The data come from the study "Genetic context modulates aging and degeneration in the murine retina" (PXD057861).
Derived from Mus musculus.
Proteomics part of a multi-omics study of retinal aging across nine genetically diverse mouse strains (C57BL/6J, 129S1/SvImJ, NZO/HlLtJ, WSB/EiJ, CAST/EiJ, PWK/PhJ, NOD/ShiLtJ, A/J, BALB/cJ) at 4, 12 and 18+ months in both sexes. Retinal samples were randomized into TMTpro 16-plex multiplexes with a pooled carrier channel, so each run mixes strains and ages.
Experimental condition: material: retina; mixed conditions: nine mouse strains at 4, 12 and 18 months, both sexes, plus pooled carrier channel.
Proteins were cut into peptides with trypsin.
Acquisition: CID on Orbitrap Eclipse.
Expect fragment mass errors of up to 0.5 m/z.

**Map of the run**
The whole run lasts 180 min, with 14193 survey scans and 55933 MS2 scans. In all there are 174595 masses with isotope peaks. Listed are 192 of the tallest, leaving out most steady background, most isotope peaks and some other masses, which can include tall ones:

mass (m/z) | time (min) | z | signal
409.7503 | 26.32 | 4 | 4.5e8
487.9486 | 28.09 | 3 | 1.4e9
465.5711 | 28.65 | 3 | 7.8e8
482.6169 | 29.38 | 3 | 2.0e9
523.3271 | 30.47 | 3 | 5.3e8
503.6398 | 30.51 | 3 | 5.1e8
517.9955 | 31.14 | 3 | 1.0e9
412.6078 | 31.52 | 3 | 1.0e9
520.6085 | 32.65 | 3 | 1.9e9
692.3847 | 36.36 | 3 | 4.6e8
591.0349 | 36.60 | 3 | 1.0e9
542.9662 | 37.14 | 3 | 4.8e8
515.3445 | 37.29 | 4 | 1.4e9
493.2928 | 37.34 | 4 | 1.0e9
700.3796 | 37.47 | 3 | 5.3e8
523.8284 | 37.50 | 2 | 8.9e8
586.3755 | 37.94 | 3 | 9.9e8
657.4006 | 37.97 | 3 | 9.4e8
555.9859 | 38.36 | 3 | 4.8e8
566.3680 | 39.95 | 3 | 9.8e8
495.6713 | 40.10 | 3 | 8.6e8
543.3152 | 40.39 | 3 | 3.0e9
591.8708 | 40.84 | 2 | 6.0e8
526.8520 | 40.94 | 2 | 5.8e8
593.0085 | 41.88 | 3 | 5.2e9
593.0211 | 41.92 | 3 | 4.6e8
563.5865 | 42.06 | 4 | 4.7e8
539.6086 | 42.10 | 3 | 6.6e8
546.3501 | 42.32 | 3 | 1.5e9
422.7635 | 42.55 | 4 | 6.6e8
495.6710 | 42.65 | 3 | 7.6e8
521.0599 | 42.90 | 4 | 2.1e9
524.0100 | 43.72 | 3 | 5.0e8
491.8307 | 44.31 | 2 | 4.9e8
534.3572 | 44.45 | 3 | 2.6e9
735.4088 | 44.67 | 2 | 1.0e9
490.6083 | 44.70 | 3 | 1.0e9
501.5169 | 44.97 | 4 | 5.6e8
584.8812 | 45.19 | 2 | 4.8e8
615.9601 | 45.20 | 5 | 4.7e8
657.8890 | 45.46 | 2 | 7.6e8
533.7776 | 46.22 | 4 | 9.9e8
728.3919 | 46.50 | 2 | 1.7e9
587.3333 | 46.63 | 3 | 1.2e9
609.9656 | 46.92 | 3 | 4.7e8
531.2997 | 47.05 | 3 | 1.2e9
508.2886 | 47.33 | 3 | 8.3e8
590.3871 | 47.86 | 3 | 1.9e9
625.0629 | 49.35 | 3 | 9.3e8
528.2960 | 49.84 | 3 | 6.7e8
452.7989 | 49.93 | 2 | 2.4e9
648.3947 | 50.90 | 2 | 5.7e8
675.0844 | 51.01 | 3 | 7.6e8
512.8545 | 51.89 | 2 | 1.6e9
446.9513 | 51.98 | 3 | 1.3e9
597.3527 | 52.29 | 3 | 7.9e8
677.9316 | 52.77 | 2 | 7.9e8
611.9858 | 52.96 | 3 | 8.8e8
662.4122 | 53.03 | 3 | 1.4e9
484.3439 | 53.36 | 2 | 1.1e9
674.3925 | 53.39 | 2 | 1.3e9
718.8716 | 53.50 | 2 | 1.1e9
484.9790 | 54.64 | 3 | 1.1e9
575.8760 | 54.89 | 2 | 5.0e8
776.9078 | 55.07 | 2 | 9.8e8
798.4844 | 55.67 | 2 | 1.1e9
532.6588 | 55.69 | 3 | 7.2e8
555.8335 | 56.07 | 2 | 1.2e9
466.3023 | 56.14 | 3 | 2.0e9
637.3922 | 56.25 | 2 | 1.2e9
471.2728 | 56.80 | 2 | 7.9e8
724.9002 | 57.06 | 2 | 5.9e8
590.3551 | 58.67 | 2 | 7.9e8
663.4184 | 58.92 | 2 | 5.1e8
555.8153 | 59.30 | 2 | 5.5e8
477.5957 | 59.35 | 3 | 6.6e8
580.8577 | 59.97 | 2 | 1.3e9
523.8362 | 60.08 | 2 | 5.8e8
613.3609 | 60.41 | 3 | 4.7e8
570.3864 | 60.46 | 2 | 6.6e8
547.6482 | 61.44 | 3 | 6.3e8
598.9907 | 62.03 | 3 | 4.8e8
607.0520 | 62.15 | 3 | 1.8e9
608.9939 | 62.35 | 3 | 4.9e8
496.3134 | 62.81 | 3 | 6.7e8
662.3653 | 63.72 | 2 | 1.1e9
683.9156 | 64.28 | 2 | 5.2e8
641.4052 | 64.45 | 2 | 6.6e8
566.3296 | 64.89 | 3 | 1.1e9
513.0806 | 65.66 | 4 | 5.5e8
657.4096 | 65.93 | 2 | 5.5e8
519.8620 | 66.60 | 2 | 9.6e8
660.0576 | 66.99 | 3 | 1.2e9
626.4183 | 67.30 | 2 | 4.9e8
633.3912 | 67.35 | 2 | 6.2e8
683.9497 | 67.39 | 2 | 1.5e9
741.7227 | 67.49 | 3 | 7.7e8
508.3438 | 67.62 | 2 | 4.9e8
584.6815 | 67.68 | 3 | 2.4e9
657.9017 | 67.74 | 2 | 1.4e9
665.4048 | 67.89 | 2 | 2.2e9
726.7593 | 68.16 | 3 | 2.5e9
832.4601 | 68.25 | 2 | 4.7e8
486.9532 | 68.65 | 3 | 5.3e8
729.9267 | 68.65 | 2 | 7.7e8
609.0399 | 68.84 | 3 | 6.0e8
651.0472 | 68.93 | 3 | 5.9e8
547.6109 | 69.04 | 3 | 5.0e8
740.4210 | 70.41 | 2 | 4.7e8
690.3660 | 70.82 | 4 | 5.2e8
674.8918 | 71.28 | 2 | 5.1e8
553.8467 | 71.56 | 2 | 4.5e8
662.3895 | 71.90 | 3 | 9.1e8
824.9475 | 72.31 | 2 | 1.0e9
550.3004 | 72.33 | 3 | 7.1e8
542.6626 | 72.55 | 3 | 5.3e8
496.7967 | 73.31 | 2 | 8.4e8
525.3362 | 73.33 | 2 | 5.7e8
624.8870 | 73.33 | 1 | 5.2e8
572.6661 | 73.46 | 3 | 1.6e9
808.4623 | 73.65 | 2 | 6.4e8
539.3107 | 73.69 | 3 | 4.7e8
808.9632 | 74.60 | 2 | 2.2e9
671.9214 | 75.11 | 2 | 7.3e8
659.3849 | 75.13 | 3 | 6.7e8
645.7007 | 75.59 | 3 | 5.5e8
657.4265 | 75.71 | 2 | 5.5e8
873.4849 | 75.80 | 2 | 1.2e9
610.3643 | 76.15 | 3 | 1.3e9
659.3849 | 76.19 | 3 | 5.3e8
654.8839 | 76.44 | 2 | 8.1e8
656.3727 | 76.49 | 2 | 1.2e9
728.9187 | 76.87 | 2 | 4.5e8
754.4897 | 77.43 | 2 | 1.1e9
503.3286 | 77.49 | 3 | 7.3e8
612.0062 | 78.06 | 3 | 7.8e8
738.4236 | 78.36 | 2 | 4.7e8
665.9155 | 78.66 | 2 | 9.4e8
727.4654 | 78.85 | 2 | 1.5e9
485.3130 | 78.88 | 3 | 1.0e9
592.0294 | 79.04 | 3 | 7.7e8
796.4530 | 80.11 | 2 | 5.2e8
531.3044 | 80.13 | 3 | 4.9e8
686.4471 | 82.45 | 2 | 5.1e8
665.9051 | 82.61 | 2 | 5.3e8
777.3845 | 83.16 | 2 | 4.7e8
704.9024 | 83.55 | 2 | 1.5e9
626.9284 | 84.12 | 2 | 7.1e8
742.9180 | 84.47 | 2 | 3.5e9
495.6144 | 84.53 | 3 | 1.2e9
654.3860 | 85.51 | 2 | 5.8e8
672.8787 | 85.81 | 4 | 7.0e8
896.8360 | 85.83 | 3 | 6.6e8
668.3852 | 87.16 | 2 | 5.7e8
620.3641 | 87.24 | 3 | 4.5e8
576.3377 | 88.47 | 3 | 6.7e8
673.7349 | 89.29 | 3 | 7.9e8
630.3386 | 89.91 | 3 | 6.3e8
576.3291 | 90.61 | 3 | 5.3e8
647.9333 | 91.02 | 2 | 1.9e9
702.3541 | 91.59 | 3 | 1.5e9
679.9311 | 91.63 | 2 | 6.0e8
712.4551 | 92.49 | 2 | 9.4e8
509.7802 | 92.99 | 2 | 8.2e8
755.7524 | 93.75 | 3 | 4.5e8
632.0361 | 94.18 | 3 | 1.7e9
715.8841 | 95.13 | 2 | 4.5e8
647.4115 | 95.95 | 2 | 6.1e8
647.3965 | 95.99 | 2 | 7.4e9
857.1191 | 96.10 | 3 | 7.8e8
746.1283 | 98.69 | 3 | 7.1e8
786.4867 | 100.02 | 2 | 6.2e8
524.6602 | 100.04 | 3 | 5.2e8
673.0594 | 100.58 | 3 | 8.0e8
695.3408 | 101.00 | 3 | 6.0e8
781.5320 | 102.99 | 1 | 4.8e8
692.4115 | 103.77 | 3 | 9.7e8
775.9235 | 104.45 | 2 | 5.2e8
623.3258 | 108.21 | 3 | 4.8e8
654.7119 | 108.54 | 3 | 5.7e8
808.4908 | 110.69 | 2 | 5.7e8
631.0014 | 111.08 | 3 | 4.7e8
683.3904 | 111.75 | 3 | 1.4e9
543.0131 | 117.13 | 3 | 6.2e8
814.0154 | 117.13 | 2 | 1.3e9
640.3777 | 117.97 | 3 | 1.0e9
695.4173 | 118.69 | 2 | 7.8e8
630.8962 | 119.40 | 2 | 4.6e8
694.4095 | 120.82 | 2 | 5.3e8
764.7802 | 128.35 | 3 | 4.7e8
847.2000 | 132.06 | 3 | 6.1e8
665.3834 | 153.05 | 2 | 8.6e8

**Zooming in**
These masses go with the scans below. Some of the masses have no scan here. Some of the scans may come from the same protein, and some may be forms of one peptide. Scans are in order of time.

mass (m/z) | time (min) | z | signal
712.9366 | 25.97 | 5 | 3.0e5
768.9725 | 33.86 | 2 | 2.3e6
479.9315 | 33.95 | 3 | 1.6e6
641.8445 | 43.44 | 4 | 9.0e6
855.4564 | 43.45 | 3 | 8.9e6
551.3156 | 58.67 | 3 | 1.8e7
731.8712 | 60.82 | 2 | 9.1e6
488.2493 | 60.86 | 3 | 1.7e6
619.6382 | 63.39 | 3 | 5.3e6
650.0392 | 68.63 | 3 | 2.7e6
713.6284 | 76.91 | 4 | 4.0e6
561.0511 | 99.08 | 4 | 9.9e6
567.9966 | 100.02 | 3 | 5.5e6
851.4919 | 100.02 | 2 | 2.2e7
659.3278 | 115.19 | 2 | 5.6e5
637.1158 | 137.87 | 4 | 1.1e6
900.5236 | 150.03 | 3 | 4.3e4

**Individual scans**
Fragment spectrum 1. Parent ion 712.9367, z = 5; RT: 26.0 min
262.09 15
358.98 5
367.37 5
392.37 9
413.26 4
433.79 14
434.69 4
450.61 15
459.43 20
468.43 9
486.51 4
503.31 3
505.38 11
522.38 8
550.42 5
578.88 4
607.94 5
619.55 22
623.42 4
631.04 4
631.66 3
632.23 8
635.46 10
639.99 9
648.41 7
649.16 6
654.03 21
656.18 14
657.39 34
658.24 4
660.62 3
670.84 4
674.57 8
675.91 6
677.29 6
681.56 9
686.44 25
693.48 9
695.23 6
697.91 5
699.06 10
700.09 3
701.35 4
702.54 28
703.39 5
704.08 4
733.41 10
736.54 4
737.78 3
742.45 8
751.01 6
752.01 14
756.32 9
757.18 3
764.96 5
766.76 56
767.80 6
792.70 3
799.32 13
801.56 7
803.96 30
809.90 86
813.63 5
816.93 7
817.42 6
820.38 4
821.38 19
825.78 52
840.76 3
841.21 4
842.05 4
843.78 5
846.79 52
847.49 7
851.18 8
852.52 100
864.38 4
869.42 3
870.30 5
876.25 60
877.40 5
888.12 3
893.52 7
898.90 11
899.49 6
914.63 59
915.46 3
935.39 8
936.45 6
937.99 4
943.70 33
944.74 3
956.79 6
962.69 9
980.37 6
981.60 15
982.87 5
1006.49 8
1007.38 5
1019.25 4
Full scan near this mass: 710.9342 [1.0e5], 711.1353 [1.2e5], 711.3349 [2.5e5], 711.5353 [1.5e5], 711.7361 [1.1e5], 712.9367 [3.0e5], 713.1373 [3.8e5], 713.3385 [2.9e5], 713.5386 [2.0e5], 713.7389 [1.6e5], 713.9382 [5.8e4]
Fragment ions: 262.09 -> y2 +SR, 433.79 -> y5^2 +GK(tmtpro)D, 981.60 -> y6 +D, 766.76 -> y18^3, 809.90 -> y19^3 +E, 852.52 -> y20^3 +Q, 876.25 -> y21^3 +A, 943.70 -> y23^3 +SD, 962.69 -> y24^3 +G, 392.37 -> b1 +(tmtpro)-S, 505.38 -> b2 +L, 619.55 -> b3 +N, 733.41 -> b5 +GG, 935.39 -> b7 +SD, 1006.49 -> b8 +A, 936.45 -> b7 13C, 1007.38 -> b8 13C
Possible identities:
  (tmtpro)-SLNGGSDAQESNHPQHNGDSNEDGK(tmtpro)DSR (prob. 99%)
From: PC4 and SFRS1-interacting protein (Psip1, Q99JF8)

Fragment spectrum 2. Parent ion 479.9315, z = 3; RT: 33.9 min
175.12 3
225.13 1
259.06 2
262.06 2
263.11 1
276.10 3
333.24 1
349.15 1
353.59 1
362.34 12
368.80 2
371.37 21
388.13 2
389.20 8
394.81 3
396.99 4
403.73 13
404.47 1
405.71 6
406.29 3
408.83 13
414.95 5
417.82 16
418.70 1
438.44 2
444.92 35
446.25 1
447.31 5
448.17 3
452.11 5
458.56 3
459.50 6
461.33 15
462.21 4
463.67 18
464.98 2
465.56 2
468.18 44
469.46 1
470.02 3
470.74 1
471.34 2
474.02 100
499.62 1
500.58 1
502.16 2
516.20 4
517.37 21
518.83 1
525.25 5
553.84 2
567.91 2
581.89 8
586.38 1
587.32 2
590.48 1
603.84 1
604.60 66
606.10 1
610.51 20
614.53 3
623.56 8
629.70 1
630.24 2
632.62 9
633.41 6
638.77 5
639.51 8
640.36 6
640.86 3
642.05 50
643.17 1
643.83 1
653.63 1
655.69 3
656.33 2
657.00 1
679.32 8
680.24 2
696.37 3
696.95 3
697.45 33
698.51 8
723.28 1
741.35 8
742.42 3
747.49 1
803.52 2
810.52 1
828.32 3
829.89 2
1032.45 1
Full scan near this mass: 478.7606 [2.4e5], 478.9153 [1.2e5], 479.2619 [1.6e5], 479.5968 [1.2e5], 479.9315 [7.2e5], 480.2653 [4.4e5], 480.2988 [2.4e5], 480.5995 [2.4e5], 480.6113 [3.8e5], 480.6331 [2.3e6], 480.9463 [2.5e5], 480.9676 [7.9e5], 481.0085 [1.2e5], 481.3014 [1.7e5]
Fragment ions: 175.12 -> y1 +R, 276.10 -> y2 +T, 389.20 -> y3 +I, 517.37 -> y4 +Q, 604.60 -> y5 +S, 741.35 -> y6 +H, 414.95 -> y7^2 +S, 406.29 -> b1 +(tmtpro)-T, 610.51 -> b3 +GF, 697.45 -> b4 +S, 417.82 -> b5^2 +H, 461.33 -> b6^2 +S, 581.89 -> b8^2 +QI, 632.62 -> b9^2 +T, 362.34 -> y6-H2O^2, 408.83 -> b5-H2O^2, 623.56 -> b9-H2O^2, 371.37 -> y6^2 or y3-H2O, 474.02 -> prec-H2O^3, 698.51 -> b4 13C, 742.42 -> y6 13C
Possible identities:
  (tmtpro)-TGFSHSQITR (prob. 99%)
From: Calcineurin B homologous protein 1 (Chp1, P61022)

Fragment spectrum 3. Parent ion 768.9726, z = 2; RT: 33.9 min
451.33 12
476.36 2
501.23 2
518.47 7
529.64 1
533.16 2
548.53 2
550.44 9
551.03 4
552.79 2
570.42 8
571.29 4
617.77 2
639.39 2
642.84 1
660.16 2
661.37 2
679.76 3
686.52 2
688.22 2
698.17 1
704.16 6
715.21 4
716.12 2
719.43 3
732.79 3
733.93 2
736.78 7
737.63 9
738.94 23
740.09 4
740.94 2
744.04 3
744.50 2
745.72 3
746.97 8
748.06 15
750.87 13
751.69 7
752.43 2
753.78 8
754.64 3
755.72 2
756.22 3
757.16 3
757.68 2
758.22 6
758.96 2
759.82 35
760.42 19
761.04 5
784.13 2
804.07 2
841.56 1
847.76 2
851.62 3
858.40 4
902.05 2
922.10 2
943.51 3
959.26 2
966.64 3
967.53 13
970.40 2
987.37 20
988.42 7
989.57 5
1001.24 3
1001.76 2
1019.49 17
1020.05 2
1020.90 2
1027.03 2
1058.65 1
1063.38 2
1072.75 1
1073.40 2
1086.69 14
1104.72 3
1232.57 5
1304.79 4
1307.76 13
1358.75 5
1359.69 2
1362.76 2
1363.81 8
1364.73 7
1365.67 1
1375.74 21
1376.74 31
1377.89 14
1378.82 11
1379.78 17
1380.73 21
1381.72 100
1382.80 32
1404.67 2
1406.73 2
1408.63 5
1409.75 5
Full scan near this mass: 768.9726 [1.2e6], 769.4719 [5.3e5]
Fragment ions: 451.33 -> y1 +K(tmtpro), 550.44 -> y2 +V, 851.62 -> y5 +ATE, 1019.49 -> y7 +PA, 518.47 -> b2 +(tmtpro)-GR, 858.40 -> b6, 987.37 -> b7 +E, 1086.69 -> b8 +V, 759.82 -> prec-H2O^2, 988.42 -> b7 13C
Possible identities:
  (tmtpro)-GRPAATEVK(tmtpro) (prob. 99%)
From: PC4 and SFRS1-interacting protein (Psip1, Q99JF8)

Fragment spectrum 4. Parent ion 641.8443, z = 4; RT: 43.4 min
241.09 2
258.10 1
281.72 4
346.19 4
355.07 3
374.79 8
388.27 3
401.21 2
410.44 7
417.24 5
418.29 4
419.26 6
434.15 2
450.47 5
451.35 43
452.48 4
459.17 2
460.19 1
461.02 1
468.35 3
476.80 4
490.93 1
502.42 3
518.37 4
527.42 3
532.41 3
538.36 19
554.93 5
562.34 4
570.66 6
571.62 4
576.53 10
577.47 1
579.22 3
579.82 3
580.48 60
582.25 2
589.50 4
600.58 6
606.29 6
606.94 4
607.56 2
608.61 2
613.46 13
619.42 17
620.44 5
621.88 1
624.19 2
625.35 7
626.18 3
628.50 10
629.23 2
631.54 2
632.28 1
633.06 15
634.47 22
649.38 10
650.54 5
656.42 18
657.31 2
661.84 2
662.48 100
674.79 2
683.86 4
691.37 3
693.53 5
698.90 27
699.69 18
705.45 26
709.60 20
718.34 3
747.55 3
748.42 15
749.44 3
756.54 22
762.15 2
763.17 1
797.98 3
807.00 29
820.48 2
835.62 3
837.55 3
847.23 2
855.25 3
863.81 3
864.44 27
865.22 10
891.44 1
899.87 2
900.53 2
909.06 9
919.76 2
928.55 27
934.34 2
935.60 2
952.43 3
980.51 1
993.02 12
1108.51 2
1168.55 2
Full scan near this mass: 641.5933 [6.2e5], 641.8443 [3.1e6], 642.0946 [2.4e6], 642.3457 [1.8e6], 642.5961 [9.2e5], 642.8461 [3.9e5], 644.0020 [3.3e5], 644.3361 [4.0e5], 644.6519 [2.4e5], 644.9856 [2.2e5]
Fragment ions: 451.35 -> y1 +K(tmtpro), 580.48 -> y2 +E, 709.60 -> y3 +E, 837.55 -> y4 +Q, 419.26 -> y4^2, 952.43 -> y5 +D, 476.80 -> y5^2, 1168.55 -> y7 +DT, 909.06 -> y10^2 +SK(tmtpro)E, 748.42 -> b4, 374.79 -> b4^2, 835.62 -> b5 +S, 634.47 -> b6^2 +K(tmtpro), 698.90 -> b7^2 +E, 756.54 -> b8^2 +D, 807.00 -> b9^2 +T, 864.44 -> b10^2 +D, 928.55 -> b11^2 +Q, 993.02 -> b12^2 +E, 562.34 -> y2-H2O, 649.38 -> b3 or y8^2, 452.48 -> y1 13C, 749.44 -> b4 13C
Possible identities:
  (tmtpro)-ETNVSK(tmtpro)EDTDQEEK(tmtpro) (prob. 99%)
From: PC4 and SFRS1-interacting protein (Psip1, Q99JF8)

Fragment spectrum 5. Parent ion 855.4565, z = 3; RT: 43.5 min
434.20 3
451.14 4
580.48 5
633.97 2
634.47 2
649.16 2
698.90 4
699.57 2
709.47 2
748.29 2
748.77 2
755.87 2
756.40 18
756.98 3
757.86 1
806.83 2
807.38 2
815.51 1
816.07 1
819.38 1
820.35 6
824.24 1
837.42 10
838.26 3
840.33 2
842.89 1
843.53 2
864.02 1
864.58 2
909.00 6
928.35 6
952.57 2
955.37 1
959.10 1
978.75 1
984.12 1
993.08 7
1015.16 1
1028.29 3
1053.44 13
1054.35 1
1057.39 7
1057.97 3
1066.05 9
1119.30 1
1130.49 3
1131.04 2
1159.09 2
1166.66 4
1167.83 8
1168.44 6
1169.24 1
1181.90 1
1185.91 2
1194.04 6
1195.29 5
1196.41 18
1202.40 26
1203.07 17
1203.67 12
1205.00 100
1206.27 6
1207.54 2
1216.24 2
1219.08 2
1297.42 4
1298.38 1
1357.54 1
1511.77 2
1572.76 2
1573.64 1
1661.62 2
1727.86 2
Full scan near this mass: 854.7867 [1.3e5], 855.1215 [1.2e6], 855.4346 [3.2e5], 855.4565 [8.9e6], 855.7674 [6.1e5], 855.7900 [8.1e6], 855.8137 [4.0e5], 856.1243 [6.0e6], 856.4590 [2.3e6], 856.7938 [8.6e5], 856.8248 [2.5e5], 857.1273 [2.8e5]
Same neutral mass as scan 4, at another charge and at about the same time. Shared peaks include scan 4's b12^2, y1, y2, y3, y4, y5, y7 and y10^2.
Fragment ions: 451.14 -> y1 +K(tmtpro), 580.48 -> y2 +E, 709.47 -> y3 +E, 837.42 -> y4 +Q, 952.57 -> y5 +D, 1053.44 -> y6 +T, 1168.44 -> y7 +D, 1297.42 -> y8 +E, 909.00 -> y10^2 +SK(tmtpro), 1066.05 -> y13^2 +TNV, 748.29 -> b4, 698.90 -> b7^2 +SK(tmtpro)E, 1511.77 -> b8 +D, 756.40 -> b8^2, 806.83 -> b9^2 +T, 928.35 -> b11^2 +DQ, 993.08 -> b12^2 +E, 820.35 -> y4-NH3, 838.26 -> y4 13C, 1054.35 -> y6 13C, 1298.38 -> y8 13C
Possible identities:
  (tmtpro)-ETNVSK(tmtpro)EDTDQEEK(tmtpro) (prob. 99%)
From: PC4 and SFRS1-interacting protein (Psip1, Q99JF8)

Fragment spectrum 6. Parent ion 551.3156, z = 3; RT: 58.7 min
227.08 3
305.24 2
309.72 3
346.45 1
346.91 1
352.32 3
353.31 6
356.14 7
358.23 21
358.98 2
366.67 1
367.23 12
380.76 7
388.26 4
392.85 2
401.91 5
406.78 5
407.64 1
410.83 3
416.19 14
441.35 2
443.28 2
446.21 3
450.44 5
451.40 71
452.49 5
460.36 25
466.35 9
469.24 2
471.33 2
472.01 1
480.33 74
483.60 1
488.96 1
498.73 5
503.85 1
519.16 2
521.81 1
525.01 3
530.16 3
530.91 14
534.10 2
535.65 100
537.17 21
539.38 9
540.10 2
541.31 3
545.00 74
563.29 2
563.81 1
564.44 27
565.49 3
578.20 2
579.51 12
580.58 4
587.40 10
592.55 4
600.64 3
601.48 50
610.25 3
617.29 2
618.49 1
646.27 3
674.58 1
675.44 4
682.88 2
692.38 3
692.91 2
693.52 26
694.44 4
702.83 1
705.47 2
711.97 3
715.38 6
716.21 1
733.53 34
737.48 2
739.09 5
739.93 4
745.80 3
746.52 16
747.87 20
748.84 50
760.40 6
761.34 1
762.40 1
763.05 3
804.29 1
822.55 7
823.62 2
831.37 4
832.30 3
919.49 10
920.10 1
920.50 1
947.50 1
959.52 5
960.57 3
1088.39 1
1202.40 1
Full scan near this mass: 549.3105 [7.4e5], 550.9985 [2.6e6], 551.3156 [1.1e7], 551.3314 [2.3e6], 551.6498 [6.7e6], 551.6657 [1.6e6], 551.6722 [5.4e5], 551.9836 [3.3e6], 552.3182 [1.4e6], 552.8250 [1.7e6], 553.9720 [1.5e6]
Fragment ions: 451.40 -> y1 +K(tmtpro), 564.44 -> y2 +I, 693.52 -> y3 +E, 822.55 -> y4 +E, 646.27 -> b3 +(tmtpro)-M(ox)GH, 416.19 -> b5^2 +AL, 959.52 -> b6 +E, 480.33 -> b6^2, 545.00 -> b7^2 +E, 675.44 -> y3-H2O, 565.49 -> y2 13C, 694.44 -> y3 13C, 823.62 -> y4 13C, 960.57 -> b6 13C
Possible identities:
  (tmtpro)-M(ox)GHALEEIK(tmtpro) (prob. 95%)
From: KH domain-containing, RNA-binding, signal transduction-associated protein 3 (Khdrbs3, Q9R226)

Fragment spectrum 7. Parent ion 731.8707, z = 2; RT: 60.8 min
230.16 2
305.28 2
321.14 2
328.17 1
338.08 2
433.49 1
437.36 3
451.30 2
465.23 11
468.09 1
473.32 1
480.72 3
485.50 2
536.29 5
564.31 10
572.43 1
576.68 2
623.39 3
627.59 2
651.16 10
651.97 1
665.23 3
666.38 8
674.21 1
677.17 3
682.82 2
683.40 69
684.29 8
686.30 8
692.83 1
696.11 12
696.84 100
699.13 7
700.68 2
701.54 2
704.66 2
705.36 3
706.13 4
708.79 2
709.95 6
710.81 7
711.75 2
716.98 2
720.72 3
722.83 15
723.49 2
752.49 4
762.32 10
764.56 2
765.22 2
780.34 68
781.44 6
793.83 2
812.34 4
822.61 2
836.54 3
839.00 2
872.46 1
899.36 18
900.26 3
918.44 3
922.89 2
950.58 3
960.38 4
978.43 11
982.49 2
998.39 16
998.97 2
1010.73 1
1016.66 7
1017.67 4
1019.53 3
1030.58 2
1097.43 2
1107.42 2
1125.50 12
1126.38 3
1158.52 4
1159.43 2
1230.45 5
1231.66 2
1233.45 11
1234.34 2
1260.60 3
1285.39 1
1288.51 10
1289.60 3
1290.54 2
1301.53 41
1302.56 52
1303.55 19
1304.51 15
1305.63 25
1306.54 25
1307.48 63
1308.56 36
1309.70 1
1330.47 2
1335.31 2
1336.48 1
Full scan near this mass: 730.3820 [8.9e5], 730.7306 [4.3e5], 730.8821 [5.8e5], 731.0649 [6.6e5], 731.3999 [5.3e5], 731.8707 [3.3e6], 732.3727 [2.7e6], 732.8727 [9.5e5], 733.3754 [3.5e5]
Fragment ions: 683.40 -> y5, 812.34 -> y6 +E, 899.36 -> y7 +S, 998.39 -> y8 +V, 465.23 -> b1 +(tmtpro)-C(cam), 564.31 -> b2 +V, 651.16 -> b3 +S, 780.34 -> b4 +E, 978.43 -> b6 +PT, 1125.50 -> b7 +F, 1288.51 -> b8 +Y, 665.23 -> y5-H2O, 762.32 -> b4-H2O, 960.38 -> b6-H2O, 1107.42 -> b7-H2O, 536.29 -> a2, 623.39 -> a3, 1260.60 -> a8, 722.83 -> prec-H2O^2, 651.97 -> b3 13C, 684.29 -> y5 13C, 781.44 -> b4 13C, 900.26 -> y7 13C, 1126.38 -> b7 13C, 1289.60 -> b8 13C
Possible identities:
  (tmtpro)-C(cam)VSEPTFYR (prob. 99%)
From: Uncharacterized protein KIAA0513 (Kiaa0513, Q8R0A7)

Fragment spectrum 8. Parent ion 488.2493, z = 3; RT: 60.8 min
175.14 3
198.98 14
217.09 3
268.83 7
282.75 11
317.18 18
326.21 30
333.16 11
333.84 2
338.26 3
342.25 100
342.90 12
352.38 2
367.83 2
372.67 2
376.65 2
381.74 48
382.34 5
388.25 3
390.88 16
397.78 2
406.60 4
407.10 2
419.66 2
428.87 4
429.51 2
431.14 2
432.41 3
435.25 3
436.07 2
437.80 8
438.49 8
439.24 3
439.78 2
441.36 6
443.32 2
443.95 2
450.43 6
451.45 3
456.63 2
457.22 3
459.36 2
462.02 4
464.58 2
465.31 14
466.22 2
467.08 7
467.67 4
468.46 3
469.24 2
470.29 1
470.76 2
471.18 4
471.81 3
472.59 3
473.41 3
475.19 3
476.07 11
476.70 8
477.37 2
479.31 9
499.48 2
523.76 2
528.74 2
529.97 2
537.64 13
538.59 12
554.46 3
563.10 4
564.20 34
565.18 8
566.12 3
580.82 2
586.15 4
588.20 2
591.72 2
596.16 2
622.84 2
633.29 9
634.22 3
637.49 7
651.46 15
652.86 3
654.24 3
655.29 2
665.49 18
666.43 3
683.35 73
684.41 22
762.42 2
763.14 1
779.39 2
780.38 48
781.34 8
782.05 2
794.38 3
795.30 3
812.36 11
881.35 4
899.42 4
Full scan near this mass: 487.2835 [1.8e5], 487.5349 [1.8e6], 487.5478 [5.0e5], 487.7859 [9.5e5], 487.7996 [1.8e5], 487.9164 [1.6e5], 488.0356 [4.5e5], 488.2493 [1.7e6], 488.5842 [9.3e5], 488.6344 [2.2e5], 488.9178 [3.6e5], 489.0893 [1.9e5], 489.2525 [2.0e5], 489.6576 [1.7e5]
Same neutral mass as scan 7, in a different charge state and at about the same time. Recurring here: scan 7's b1, b2, b3, b4, y5, y6 and y7.
Fragment ions: 175.14 -> y1 +R, 338.26 -> y2 +Y, 683.35 -> y5 +PTF, 342.25 -> y5^2, 812.36 -> y6 +E, 899.42 -> y7 +S, 465.31 -> b1 +(tmtpro)-C(cam), 564.20 -> b2 +V, 282.75 -> b2^2, 651.46 -> b3 +S, 326.21 -> b3^2, 780.38 -> b4 +E, 390.88 -> b4^2, 333.16 -> y5-H2O^2, 633.29 -> b3-H2O, 381.74 -> b4-H2O^2, 466.22 -> b1 13C, 565.18 -> b2 13C, 634.22 -> b3-H2O 13C, 684.41 -> y5 13C, 781.34 -> b4 13C
Possible identities:
  (tmtpro)-C(cam)VSEPTFYR (prob. 99%)
From: Uncharacterized protein KIAA0513 (Kiaa0513, Q8R0A7)

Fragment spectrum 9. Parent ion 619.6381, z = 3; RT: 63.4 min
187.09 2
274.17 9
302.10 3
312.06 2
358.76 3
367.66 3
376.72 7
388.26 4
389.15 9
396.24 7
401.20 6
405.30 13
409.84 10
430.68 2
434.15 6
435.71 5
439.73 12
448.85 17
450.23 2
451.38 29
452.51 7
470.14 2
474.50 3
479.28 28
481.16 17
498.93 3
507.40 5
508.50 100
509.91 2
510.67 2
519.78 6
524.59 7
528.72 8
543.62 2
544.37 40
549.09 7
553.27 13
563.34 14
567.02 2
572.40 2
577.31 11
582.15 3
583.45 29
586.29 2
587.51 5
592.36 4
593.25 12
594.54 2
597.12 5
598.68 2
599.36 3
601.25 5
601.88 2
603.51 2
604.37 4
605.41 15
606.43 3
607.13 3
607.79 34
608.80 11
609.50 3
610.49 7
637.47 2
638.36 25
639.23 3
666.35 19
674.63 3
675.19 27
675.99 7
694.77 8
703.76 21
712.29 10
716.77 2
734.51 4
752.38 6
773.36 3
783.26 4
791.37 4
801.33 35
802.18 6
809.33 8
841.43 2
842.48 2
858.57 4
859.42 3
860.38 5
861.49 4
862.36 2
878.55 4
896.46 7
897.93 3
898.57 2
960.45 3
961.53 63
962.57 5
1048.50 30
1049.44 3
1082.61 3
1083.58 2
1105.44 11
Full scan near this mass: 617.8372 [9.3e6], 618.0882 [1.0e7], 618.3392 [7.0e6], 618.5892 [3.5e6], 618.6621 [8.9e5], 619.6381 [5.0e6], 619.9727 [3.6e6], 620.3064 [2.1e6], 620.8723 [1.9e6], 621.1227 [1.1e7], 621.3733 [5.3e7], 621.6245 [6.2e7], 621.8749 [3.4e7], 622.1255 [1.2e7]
Fragment ions: 451.38 -> y1 +K(tmtpro), 508.50 -> y2 +G, 752.38 -> y4 +ED, 809.33 -> y5 +G, 405.30 -> y5^2, 896.46 -> y6 +S, 448.85 -> y6^2, 528.72 -> y7^2 +C(cam), 638.36 -> b3 +(tmtpro)-FGE, 801.33 -> b4 +Y, 961.53 -> b5 +C(cam), 1048.50 -> b6 +S, 1105.44 -> b7 +G, 553.27 -> b7^2, 605.41 -> y3-H2O, 439.73 -> y6-H2O^2, 544.37 -> b7-H2O^2, 481.16 -> b5^2 or a2, 675.19 -> y9^2 or b9^2, 703.76 -> b10^2 or y10^2, 639.23 -> b3 13C, 802.18 -> b4 13C, 962.57 -> b5 13C, 1049.44 -> b6 13C
Possible identities:
  (tmtpro)-FGEYC(cam)SGEDGK(tmtpro) (prob. 99%)
From: Uncharacterized protein KIAA0513 (Kiaa0513, Q8R0A7)

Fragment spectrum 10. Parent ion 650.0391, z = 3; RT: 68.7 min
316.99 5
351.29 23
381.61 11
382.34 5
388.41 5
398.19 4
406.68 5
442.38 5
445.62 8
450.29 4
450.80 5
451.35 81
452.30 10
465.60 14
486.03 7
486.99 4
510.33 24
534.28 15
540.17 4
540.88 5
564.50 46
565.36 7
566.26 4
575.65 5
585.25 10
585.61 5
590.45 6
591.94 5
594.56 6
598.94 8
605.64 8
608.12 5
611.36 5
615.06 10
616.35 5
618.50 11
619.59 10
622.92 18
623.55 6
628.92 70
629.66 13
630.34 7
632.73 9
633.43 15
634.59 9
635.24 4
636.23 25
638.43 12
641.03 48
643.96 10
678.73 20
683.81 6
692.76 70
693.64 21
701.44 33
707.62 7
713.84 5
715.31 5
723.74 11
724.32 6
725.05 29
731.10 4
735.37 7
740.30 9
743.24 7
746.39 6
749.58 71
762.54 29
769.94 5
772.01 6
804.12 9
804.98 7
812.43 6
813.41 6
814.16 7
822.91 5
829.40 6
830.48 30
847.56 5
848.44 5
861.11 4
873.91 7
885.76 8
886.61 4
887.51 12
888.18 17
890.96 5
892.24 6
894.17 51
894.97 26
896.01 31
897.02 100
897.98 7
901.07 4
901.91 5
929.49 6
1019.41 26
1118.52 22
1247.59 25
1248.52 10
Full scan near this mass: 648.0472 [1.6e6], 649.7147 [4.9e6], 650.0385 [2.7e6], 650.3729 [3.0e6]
Fragment ions: 451.35 -> y1 +K(tmtpro), 564.50 -> y2 +L, 701.44 -> y3 +H, 351.29 -> y3^2, 830.48 -> y4 +E, 929.49 -> y5 +V, 465.60 -> y5^2, 772.01 -> y10^2, 534.28 -> b2 +(tmtpro)-TQ, 633.43 -> b3 +V, 762.54 -> b4 +E, 445.62 -> b5^2 +Q, 1019.41 -> b6 +E, 510.33 -> b6^2, 1118.52 -> b7 +V, 1247.59 -> b8 +E, 692.76 -> b9^2 +H, 749.58 -> b10^2 +L, 812.43 -> y4-H2O, 452.30 -> y1 13C, 565.36 -> y2 13C, 1248.52 -> b8 13C
Possible identities:
  (tmtpro)-TQVEQEVEHLK(tmtpro) (prob. 99%)
From: Optineurin (Optn, Q8K3K8)

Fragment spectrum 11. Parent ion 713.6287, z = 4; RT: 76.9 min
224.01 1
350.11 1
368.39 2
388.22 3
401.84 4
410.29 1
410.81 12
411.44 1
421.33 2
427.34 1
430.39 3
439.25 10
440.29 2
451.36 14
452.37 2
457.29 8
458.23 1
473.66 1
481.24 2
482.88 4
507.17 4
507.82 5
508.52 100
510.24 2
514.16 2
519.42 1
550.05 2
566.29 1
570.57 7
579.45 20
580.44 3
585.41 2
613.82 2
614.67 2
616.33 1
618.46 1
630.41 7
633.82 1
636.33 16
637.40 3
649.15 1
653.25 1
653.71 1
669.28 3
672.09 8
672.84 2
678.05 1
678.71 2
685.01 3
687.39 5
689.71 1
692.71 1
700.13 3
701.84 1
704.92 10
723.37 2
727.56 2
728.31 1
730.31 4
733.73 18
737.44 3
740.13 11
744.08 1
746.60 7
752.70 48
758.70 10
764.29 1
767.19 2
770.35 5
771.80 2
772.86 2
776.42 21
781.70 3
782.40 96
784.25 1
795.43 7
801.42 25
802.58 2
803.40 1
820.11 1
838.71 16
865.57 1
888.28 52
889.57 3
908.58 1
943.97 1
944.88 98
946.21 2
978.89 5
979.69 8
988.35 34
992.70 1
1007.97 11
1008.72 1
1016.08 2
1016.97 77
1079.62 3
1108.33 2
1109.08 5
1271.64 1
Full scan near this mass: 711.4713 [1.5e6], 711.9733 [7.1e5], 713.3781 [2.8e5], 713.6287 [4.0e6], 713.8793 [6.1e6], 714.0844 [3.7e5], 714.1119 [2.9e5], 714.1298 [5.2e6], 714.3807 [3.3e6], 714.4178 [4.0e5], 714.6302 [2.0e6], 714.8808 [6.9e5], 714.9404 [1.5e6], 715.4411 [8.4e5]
Fragment ions: 451.36 -> y1 +K(tmtpro), 508.52 -> y2 +G, 579.45 -> y3 +A, 636.33 -> y4 +G, 723.37 -> y5 +S, 410.81 -> y6^2 +P, 439.25 -> y7^2 +G, 482.88 -> y8^2 +S, 613.82 -> b12^2, 838.71 -> b16^2, 888.28 -> b17^2 +V, 944.88 -> b18^2 +L, 988.35 -> b19^2 +S, 1016.97 -> b20^2 +G, 758.70 -> b23^3 +PSG, 782.40 -> b24^3 +A, 801.42 -> b25^3 +G, 1007.97 -> b20-H2O^2 or b20-NH3^2, 452.37 -> y1 13C, 580.44 -> y3 13C, 637.40 -> y4 13C
Possible identities:
  (ac)-MEAATHQVGMAGPRPVVLSGPSGAGK(tmtpro) (prob. 98%)
From: Guanylate kinase (Guk1, E9Q7K1)

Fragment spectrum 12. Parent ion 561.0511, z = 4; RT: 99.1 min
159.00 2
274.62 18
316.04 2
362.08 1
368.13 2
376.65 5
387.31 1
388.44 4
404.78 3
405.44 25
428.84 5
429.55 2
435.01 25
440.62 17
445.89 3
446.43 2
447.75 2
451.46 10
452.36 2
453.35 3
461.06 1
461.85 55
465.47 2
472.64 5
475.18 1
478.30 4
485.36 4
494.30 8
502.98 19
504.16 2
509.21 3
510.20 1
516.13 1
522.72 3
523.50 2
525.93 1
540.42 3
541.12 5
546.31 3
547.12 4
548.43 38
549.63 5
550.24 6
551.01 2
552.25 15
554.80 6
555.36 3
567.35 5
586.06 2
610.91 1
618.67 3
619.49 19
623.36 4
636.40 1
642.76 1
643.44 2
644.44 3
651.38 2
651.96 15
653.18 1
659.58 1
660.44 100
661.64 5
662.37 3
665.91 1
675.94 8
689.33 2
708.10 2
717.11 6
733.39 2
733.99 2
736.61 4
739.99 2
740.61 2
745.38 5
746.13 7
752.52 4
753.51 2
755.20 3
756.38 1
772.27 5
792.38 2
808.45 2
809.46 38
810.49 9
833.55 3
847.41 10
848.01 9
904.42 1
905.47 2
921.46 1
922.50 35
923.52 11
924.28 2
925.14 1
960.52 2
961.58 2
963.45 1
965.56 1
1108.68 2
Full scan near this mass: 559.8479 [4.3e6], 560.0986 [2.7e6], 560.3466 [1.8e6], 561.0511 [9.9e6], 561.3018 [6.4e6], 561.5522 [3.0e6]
Fragment ions: 451.46 -> y1 +K(tmtpro), 548.43 -> y2 +P, 274.62 -> y2^2, 662.37 -> y3 +N, 502.98 -> y6^2 +IDN, 567.35 -> y7^2 +E, 660.44 -> y8^2 +W, 717.11 -> y9^2 +L, 745.38 -> y10^2 +G, 509.21 -> b2 +(tmtpro)-GF, 623.36 -> b3 +N, 752.52 -> b4 +E, 809.46 -> b5 +G, 405.44 -> b5^2, 922.50 -> b6 +L, 461.85 -> b6^2, 1108.68 -> b7 +W, 554.80 -> b7^2, 619.49 -> b8^2 +E, 675.94 -> b9^2 +I, 847.41 -> b12^2 +DNN, 644.44 -> y3-H2O, 452.36 -> y1 13C, 510.20 -> b2 13C, 549.63 -> y2 13C, 810.49 -> b5 13C, 923.52 -> b6 13C
Possible identities:
  (tmtpro)-GFNEGLWEIDNNPK(tmtpro) (prob. 99%)
From: PC4 and SFRS1-interacting protein (Psip1, Q99JF8)

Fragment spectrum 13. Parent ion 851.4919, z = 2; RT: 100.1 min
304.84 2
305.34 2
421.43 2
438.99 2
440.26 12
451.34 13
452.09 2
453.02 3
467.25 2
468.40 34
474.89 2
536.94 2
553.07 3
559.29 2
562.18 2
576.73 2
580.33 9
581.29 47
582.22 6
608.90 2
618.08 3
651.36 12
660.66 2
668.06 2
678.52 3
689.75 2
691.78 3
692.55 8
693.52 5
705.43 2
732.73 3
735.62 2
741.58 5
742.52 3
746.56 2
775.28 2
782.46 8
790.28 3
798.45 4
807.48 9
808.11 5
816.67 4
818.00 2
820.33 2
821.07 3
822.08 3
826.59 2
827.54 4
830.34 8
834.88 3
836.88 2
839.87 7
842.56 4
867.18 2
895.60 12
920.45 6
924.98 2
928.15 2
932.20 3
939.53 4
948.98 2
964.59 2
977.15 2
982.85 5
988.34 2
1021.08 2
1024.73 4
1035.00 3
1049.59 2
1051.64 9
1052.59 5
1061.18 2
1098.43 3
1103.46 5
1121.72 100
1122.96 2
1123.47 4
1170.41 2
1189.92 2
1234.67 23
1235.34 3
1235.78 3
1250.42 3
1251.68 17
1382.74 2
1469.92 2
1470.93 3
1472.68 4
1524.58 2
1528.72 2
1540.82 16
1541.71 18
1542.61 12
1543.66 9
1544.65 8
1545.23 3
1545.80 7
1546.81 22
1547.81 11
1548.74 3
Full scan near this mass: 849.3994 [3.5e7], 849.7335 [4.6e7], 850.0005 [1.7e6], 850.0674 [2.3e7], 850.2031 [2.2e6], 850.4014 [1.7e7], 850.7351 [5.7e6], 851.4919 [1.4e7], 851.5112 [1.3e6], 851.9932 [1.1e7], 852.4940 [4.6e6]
Fragment ions: 451.34 -> y1 +K(tmtpro), 580.33 -> y2 +E, 651.36 -> y3 +A, 782.46 -> y4 +M, 895.60 -> y5 +L, 1024.73 -> y6 +E, 1121.72 -> y7 +P, 1234.67 -> y8 +L, 468.40 -> b1 +(tmtpro)-Y, 581.29 -> b2 +L, 678.52 -> b3 +P, 807.48 -> b4 +E, 920.45 -> b5 +L, 1051.64 -> b6 +M, 1251.68 -> b8 +AE, 440.26 -> a1, 842.56 -> prec-H2O^2, 582.22 -> b2 13C, 1052.59 -> b6 13C
Possible identities:
  (tmtpro)-YLPELMAEK(tmtpro) (prob. 99%)
From: KH domain-containing, RNA-binding, signal transduction-associated protein 3 (Khdrbs3, Q9R226) (or a close relative)

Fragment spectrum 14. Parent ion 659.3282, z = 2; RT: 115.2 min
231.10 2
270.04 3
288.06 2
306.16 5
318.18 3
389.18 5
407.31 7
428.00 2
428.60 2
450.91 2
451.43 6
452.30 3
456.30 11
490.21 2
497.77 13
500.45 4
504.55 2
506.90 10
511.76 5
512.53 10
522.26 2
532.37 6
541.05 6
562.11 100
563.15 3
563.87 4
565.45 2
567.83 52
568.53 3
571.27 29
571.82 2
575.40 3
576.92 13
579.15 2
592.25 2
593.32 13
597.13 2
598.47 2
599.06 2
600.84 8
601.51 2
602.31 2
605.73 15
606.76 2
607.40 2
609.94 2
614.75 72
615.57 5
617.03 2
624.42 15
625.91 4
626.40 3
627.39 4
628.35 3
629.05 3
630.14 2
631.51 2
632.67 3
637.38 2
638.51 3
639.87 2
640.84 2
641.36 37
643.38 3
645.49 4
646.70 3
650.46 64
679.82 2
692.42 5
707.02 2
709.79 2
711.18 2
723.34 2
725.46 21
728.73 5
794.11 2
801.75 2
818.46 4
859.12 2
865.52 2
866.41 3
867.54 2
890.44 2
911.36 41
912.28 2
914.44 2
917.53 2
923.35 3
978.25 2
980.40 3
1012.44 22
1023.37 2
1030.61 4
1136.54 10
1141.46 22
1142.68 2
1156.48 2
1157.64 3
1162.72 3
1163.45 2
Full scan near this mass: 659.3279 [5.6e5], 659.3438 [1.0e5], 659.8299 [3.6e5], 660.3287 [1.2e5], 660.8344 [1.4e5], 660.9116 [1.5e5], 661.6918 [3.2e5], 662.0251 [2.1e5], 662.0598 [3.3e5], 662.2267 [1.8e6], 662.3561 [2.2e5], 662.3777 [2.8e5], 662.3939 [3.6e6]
Fragment ions: 306.16 -> y3 +ESA, 407.31 -> y4 +T, 593.32 -> y5 +W, 866.41 -> y7 +C(cam)I, 725.46 -> b3 +(tmtpro)-FC(cam)I, 911.36 -> b4 +W, 1012.44 -> b5 +T, 1141.46 -> b6 +E, 389.18 -> y4-H2O, 650.46 -> prec-H2O^2, 912.28 -> b4 13C
Possible identities:
  (tmtpro)-FC(cam)IWTESA (prob. 98%)
From: Large ribosomal subunit protein uL4 (Rpl4, Q9D8E6)

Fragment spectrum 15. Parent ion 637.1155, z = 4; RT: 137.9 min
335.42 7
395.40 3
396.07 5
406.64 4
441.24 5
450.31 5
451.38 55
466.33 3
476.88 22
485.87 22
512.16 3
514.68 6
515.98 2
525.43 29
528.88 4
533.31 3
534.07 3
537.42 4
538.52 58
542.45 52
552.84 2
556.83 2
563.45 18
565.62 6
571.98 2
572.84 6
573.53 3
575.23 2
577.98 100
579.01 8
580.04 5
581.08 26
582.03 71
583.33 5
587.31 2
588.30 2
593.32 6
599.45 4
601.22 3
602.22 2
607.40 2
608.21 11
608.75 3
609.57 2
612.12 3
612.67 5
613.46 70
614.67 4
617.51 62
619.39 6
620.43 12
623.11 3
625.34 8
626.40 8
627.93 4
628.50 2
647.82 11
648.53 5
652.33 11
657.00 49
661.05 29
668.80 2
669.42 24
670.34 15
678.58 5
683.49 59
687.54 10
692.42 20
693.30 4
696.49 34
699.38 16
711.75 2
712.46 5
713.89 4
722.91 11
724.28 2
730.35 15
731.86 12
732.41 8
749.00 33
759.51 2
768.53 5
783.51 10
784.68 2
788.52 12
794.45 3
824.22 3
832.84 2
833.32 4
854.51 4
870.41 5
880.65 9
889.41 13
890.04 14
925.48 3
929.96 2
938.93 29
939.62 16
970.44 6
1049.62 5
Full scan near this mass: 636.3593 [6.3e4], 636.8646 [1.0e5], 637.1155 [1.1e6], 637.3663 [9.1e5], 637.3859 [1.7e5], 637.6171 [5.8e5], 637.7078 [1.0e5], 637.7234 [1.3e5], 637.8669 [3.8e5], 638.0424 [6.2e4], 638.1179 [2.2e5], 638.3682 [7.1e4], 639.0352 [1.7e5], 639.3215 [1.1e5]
Fragment ions: 451.38 -> y1 +K(tmtpro), 538.52 -> y2 +S, 669.42 -> y3 +M, 768.53 -> y4 +V, 1049.62 -> y7 +PAL, 525.43 -> y7^2, 582.03 -> y8^2 +L, 617.51 -> y9^2 +A, 661.05 -> y10^2 +S, 696.49 -> y11^2 +A, 731.86 -> y12^2 +A, 542.45 -> b7^2, 577.98 -> b8^2 +A, 613.46 -> b9^2 +A, 657.00 -> b10^2 +S, 692.42 -> b11^2 +A, 749.00 -> b12^2 +L, 889.41 -> b15^2 +PAL, 683.49 -> b11-H2O^2, 880.65 -> b15-H2O^2, 788.52 -> y13^2 or b13-H2O^2
Possible identities:
  (tmtpro)-YAIC(cam)SALAASALPALVMSK(tmtpro) (prob. 99%)
From: Large ribosomal subunit protein uL4 (Rpl4, Q9D8E6)

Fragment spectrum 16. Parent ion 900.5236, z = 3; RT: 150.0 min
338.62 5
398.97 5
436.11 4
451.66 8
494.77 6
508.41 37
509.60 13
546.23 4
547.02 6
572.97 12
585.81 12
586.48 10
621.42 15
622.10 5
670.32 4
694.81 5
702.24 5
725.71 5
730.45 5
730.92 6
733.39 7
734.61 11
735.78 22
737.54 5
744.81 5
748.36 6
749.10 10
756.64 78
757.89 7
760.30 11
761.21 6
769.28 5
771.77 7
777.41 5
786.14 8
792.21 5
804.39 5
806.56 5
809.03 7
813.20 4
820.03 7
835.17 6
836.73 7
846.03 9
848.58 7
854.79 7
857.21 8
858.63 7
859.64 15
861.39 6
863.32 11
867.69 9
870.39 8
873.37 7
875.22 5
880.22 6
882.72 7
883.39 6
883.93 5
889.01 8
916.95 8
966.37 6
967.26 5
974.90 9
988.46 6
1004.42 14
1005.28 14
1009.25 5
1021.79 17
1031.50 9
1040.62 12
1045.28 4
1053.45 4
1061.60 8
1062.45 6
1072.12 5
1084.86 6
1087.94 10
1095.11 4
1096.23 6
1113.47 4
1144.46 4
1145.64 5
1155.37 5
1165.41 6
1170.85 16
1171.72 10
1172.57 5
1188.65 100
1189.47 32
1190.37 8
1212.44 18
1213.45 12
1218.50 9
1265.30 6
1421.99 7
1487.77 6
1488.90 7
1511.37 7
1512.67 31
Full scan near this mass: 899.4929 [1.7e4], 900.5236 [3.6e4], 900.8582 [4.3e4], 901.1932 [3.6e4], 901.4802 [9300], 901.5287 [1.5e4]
Fragment ions: 508.41 -> y2 +GK(tmtpro), 621.42 -> y3 +L, 734.61 -> y4 +I, 756.64 -> y11^2, 813.20 -> y12^2 +L, 730.45 -> b4, 859.64 -> b5 +E, 988.46 -> b6 +E, 1188.65 -> b8 +SL, 1487.77 -> b11 +PTT, 509.60 -> y2 13C, 1189.47 -> b8 13C, 1488.90 -> b11 13C
Possible identities:
  (tmtpro)-QLLAEESLPTTPFSFILGK(tmtpro) (prob. 99%)
From: WD repeat-containing protein 75 (Wdr75, Q3U821)

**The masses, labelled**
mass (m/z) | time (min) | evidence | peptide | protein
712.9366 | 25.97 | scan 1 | (tmtpro)-SLNGGSDAQESNHPQHNGDSNEDGK(tmtpro)DSR | Psip1
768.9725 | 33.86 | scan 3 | (tmtpro)-GRPAATEVK(tmtpro) | Psip1
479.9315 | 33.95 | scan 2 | (tmtpro)-TGFSHSQITR | Chp1
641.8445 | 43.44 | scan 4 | (tmtpro)-ETNVSK(tmtpro)EDTDQEEK(tmtpro) | Psip1
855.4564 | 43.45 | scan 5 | (tmtpro)-ETNVSK(tmtpro)EDTDQEEK(tmtpro) | Psip1
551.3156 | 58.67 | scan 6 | (tmtpro)-M(ox)GHALEEIK(tmtpro) | Khdrbs3
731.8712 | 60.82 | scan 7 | (tmtpro)-C(cam)VSEPTFYR | Kiaa0513
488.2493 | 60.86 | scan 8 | (tmtpro)-C(cam)VSEPTFYR | Kiaa0513
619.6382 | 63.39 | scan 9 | (tmtpro)-FGEYC(cam)SGEDGK(tmtpro) | Kiaa0513
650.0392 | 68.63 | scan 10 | (tmtpro)-TQVEQEVEHLK(tmtpro) | Optn
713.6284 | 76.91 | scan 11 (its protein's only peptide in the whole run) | (ac)-MEAATHQVGMAGPRPVVLSGPSGAGK(tmtpro) | Guk1 (rests on one peptide)
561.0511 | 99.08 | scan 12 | (tmtpro)-GFNEGLWEIDNNPK(tmtpro) | Psip1
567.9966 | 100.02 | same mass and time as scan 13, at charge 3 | (tmtpro)-YLPELMAEK(tmtpro) | Khdrbs3 (or a close relative)
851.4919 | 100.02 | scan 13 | (tmtpro)-YLPELMAEK(tmtpro) | Khdrbs3 (or a close relative)
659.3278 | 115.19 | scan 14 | (tmtpro)-FC(cam)IWTESA | Rpl4
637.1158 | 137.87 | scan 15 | (tmtpro)-YAIC(cam)SALAASALPALVMSK(tmtpro) | Rpl4
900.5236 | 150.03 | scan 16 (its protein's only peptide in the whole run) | (tmtpro)-QLLAEESLPTTPFSFILGK(tmtpro) | Wdr75 (rests on one peptide)

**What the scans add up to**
- Scans 1, 3, 4, 5 and 12: 4 peptides of PC4 and SFRS1-interacting protein (Psip1, Q99JF8). These scans cover residues 76-89, 114-127, 180-188 and 475-502 of its 528 residues.
- Scans 6 and 13: 2 peptides of KH domain-containing, RNA-binding, signal transduction-associated protein 3 (Khdrbs3, Q9R226). These scans cover residues 5-13 and 144-152 of its 346 residues. 1 of the peptides could also come from a close relative.
- Scans 7, 8 and 9: 2 peptides of Uncharacterized protein KIAA0513 (Kiaa0513, Q8R0A7). These scans cover residues 121-131 and 149-157 of its 407 residues.
- Scans 14 and 15: 2 peptides of Large ribosomal subunit protein uL4 (Rpl4, Q9D8E6). These scans cover residues 122-140 and 249-256 of its 419 residues.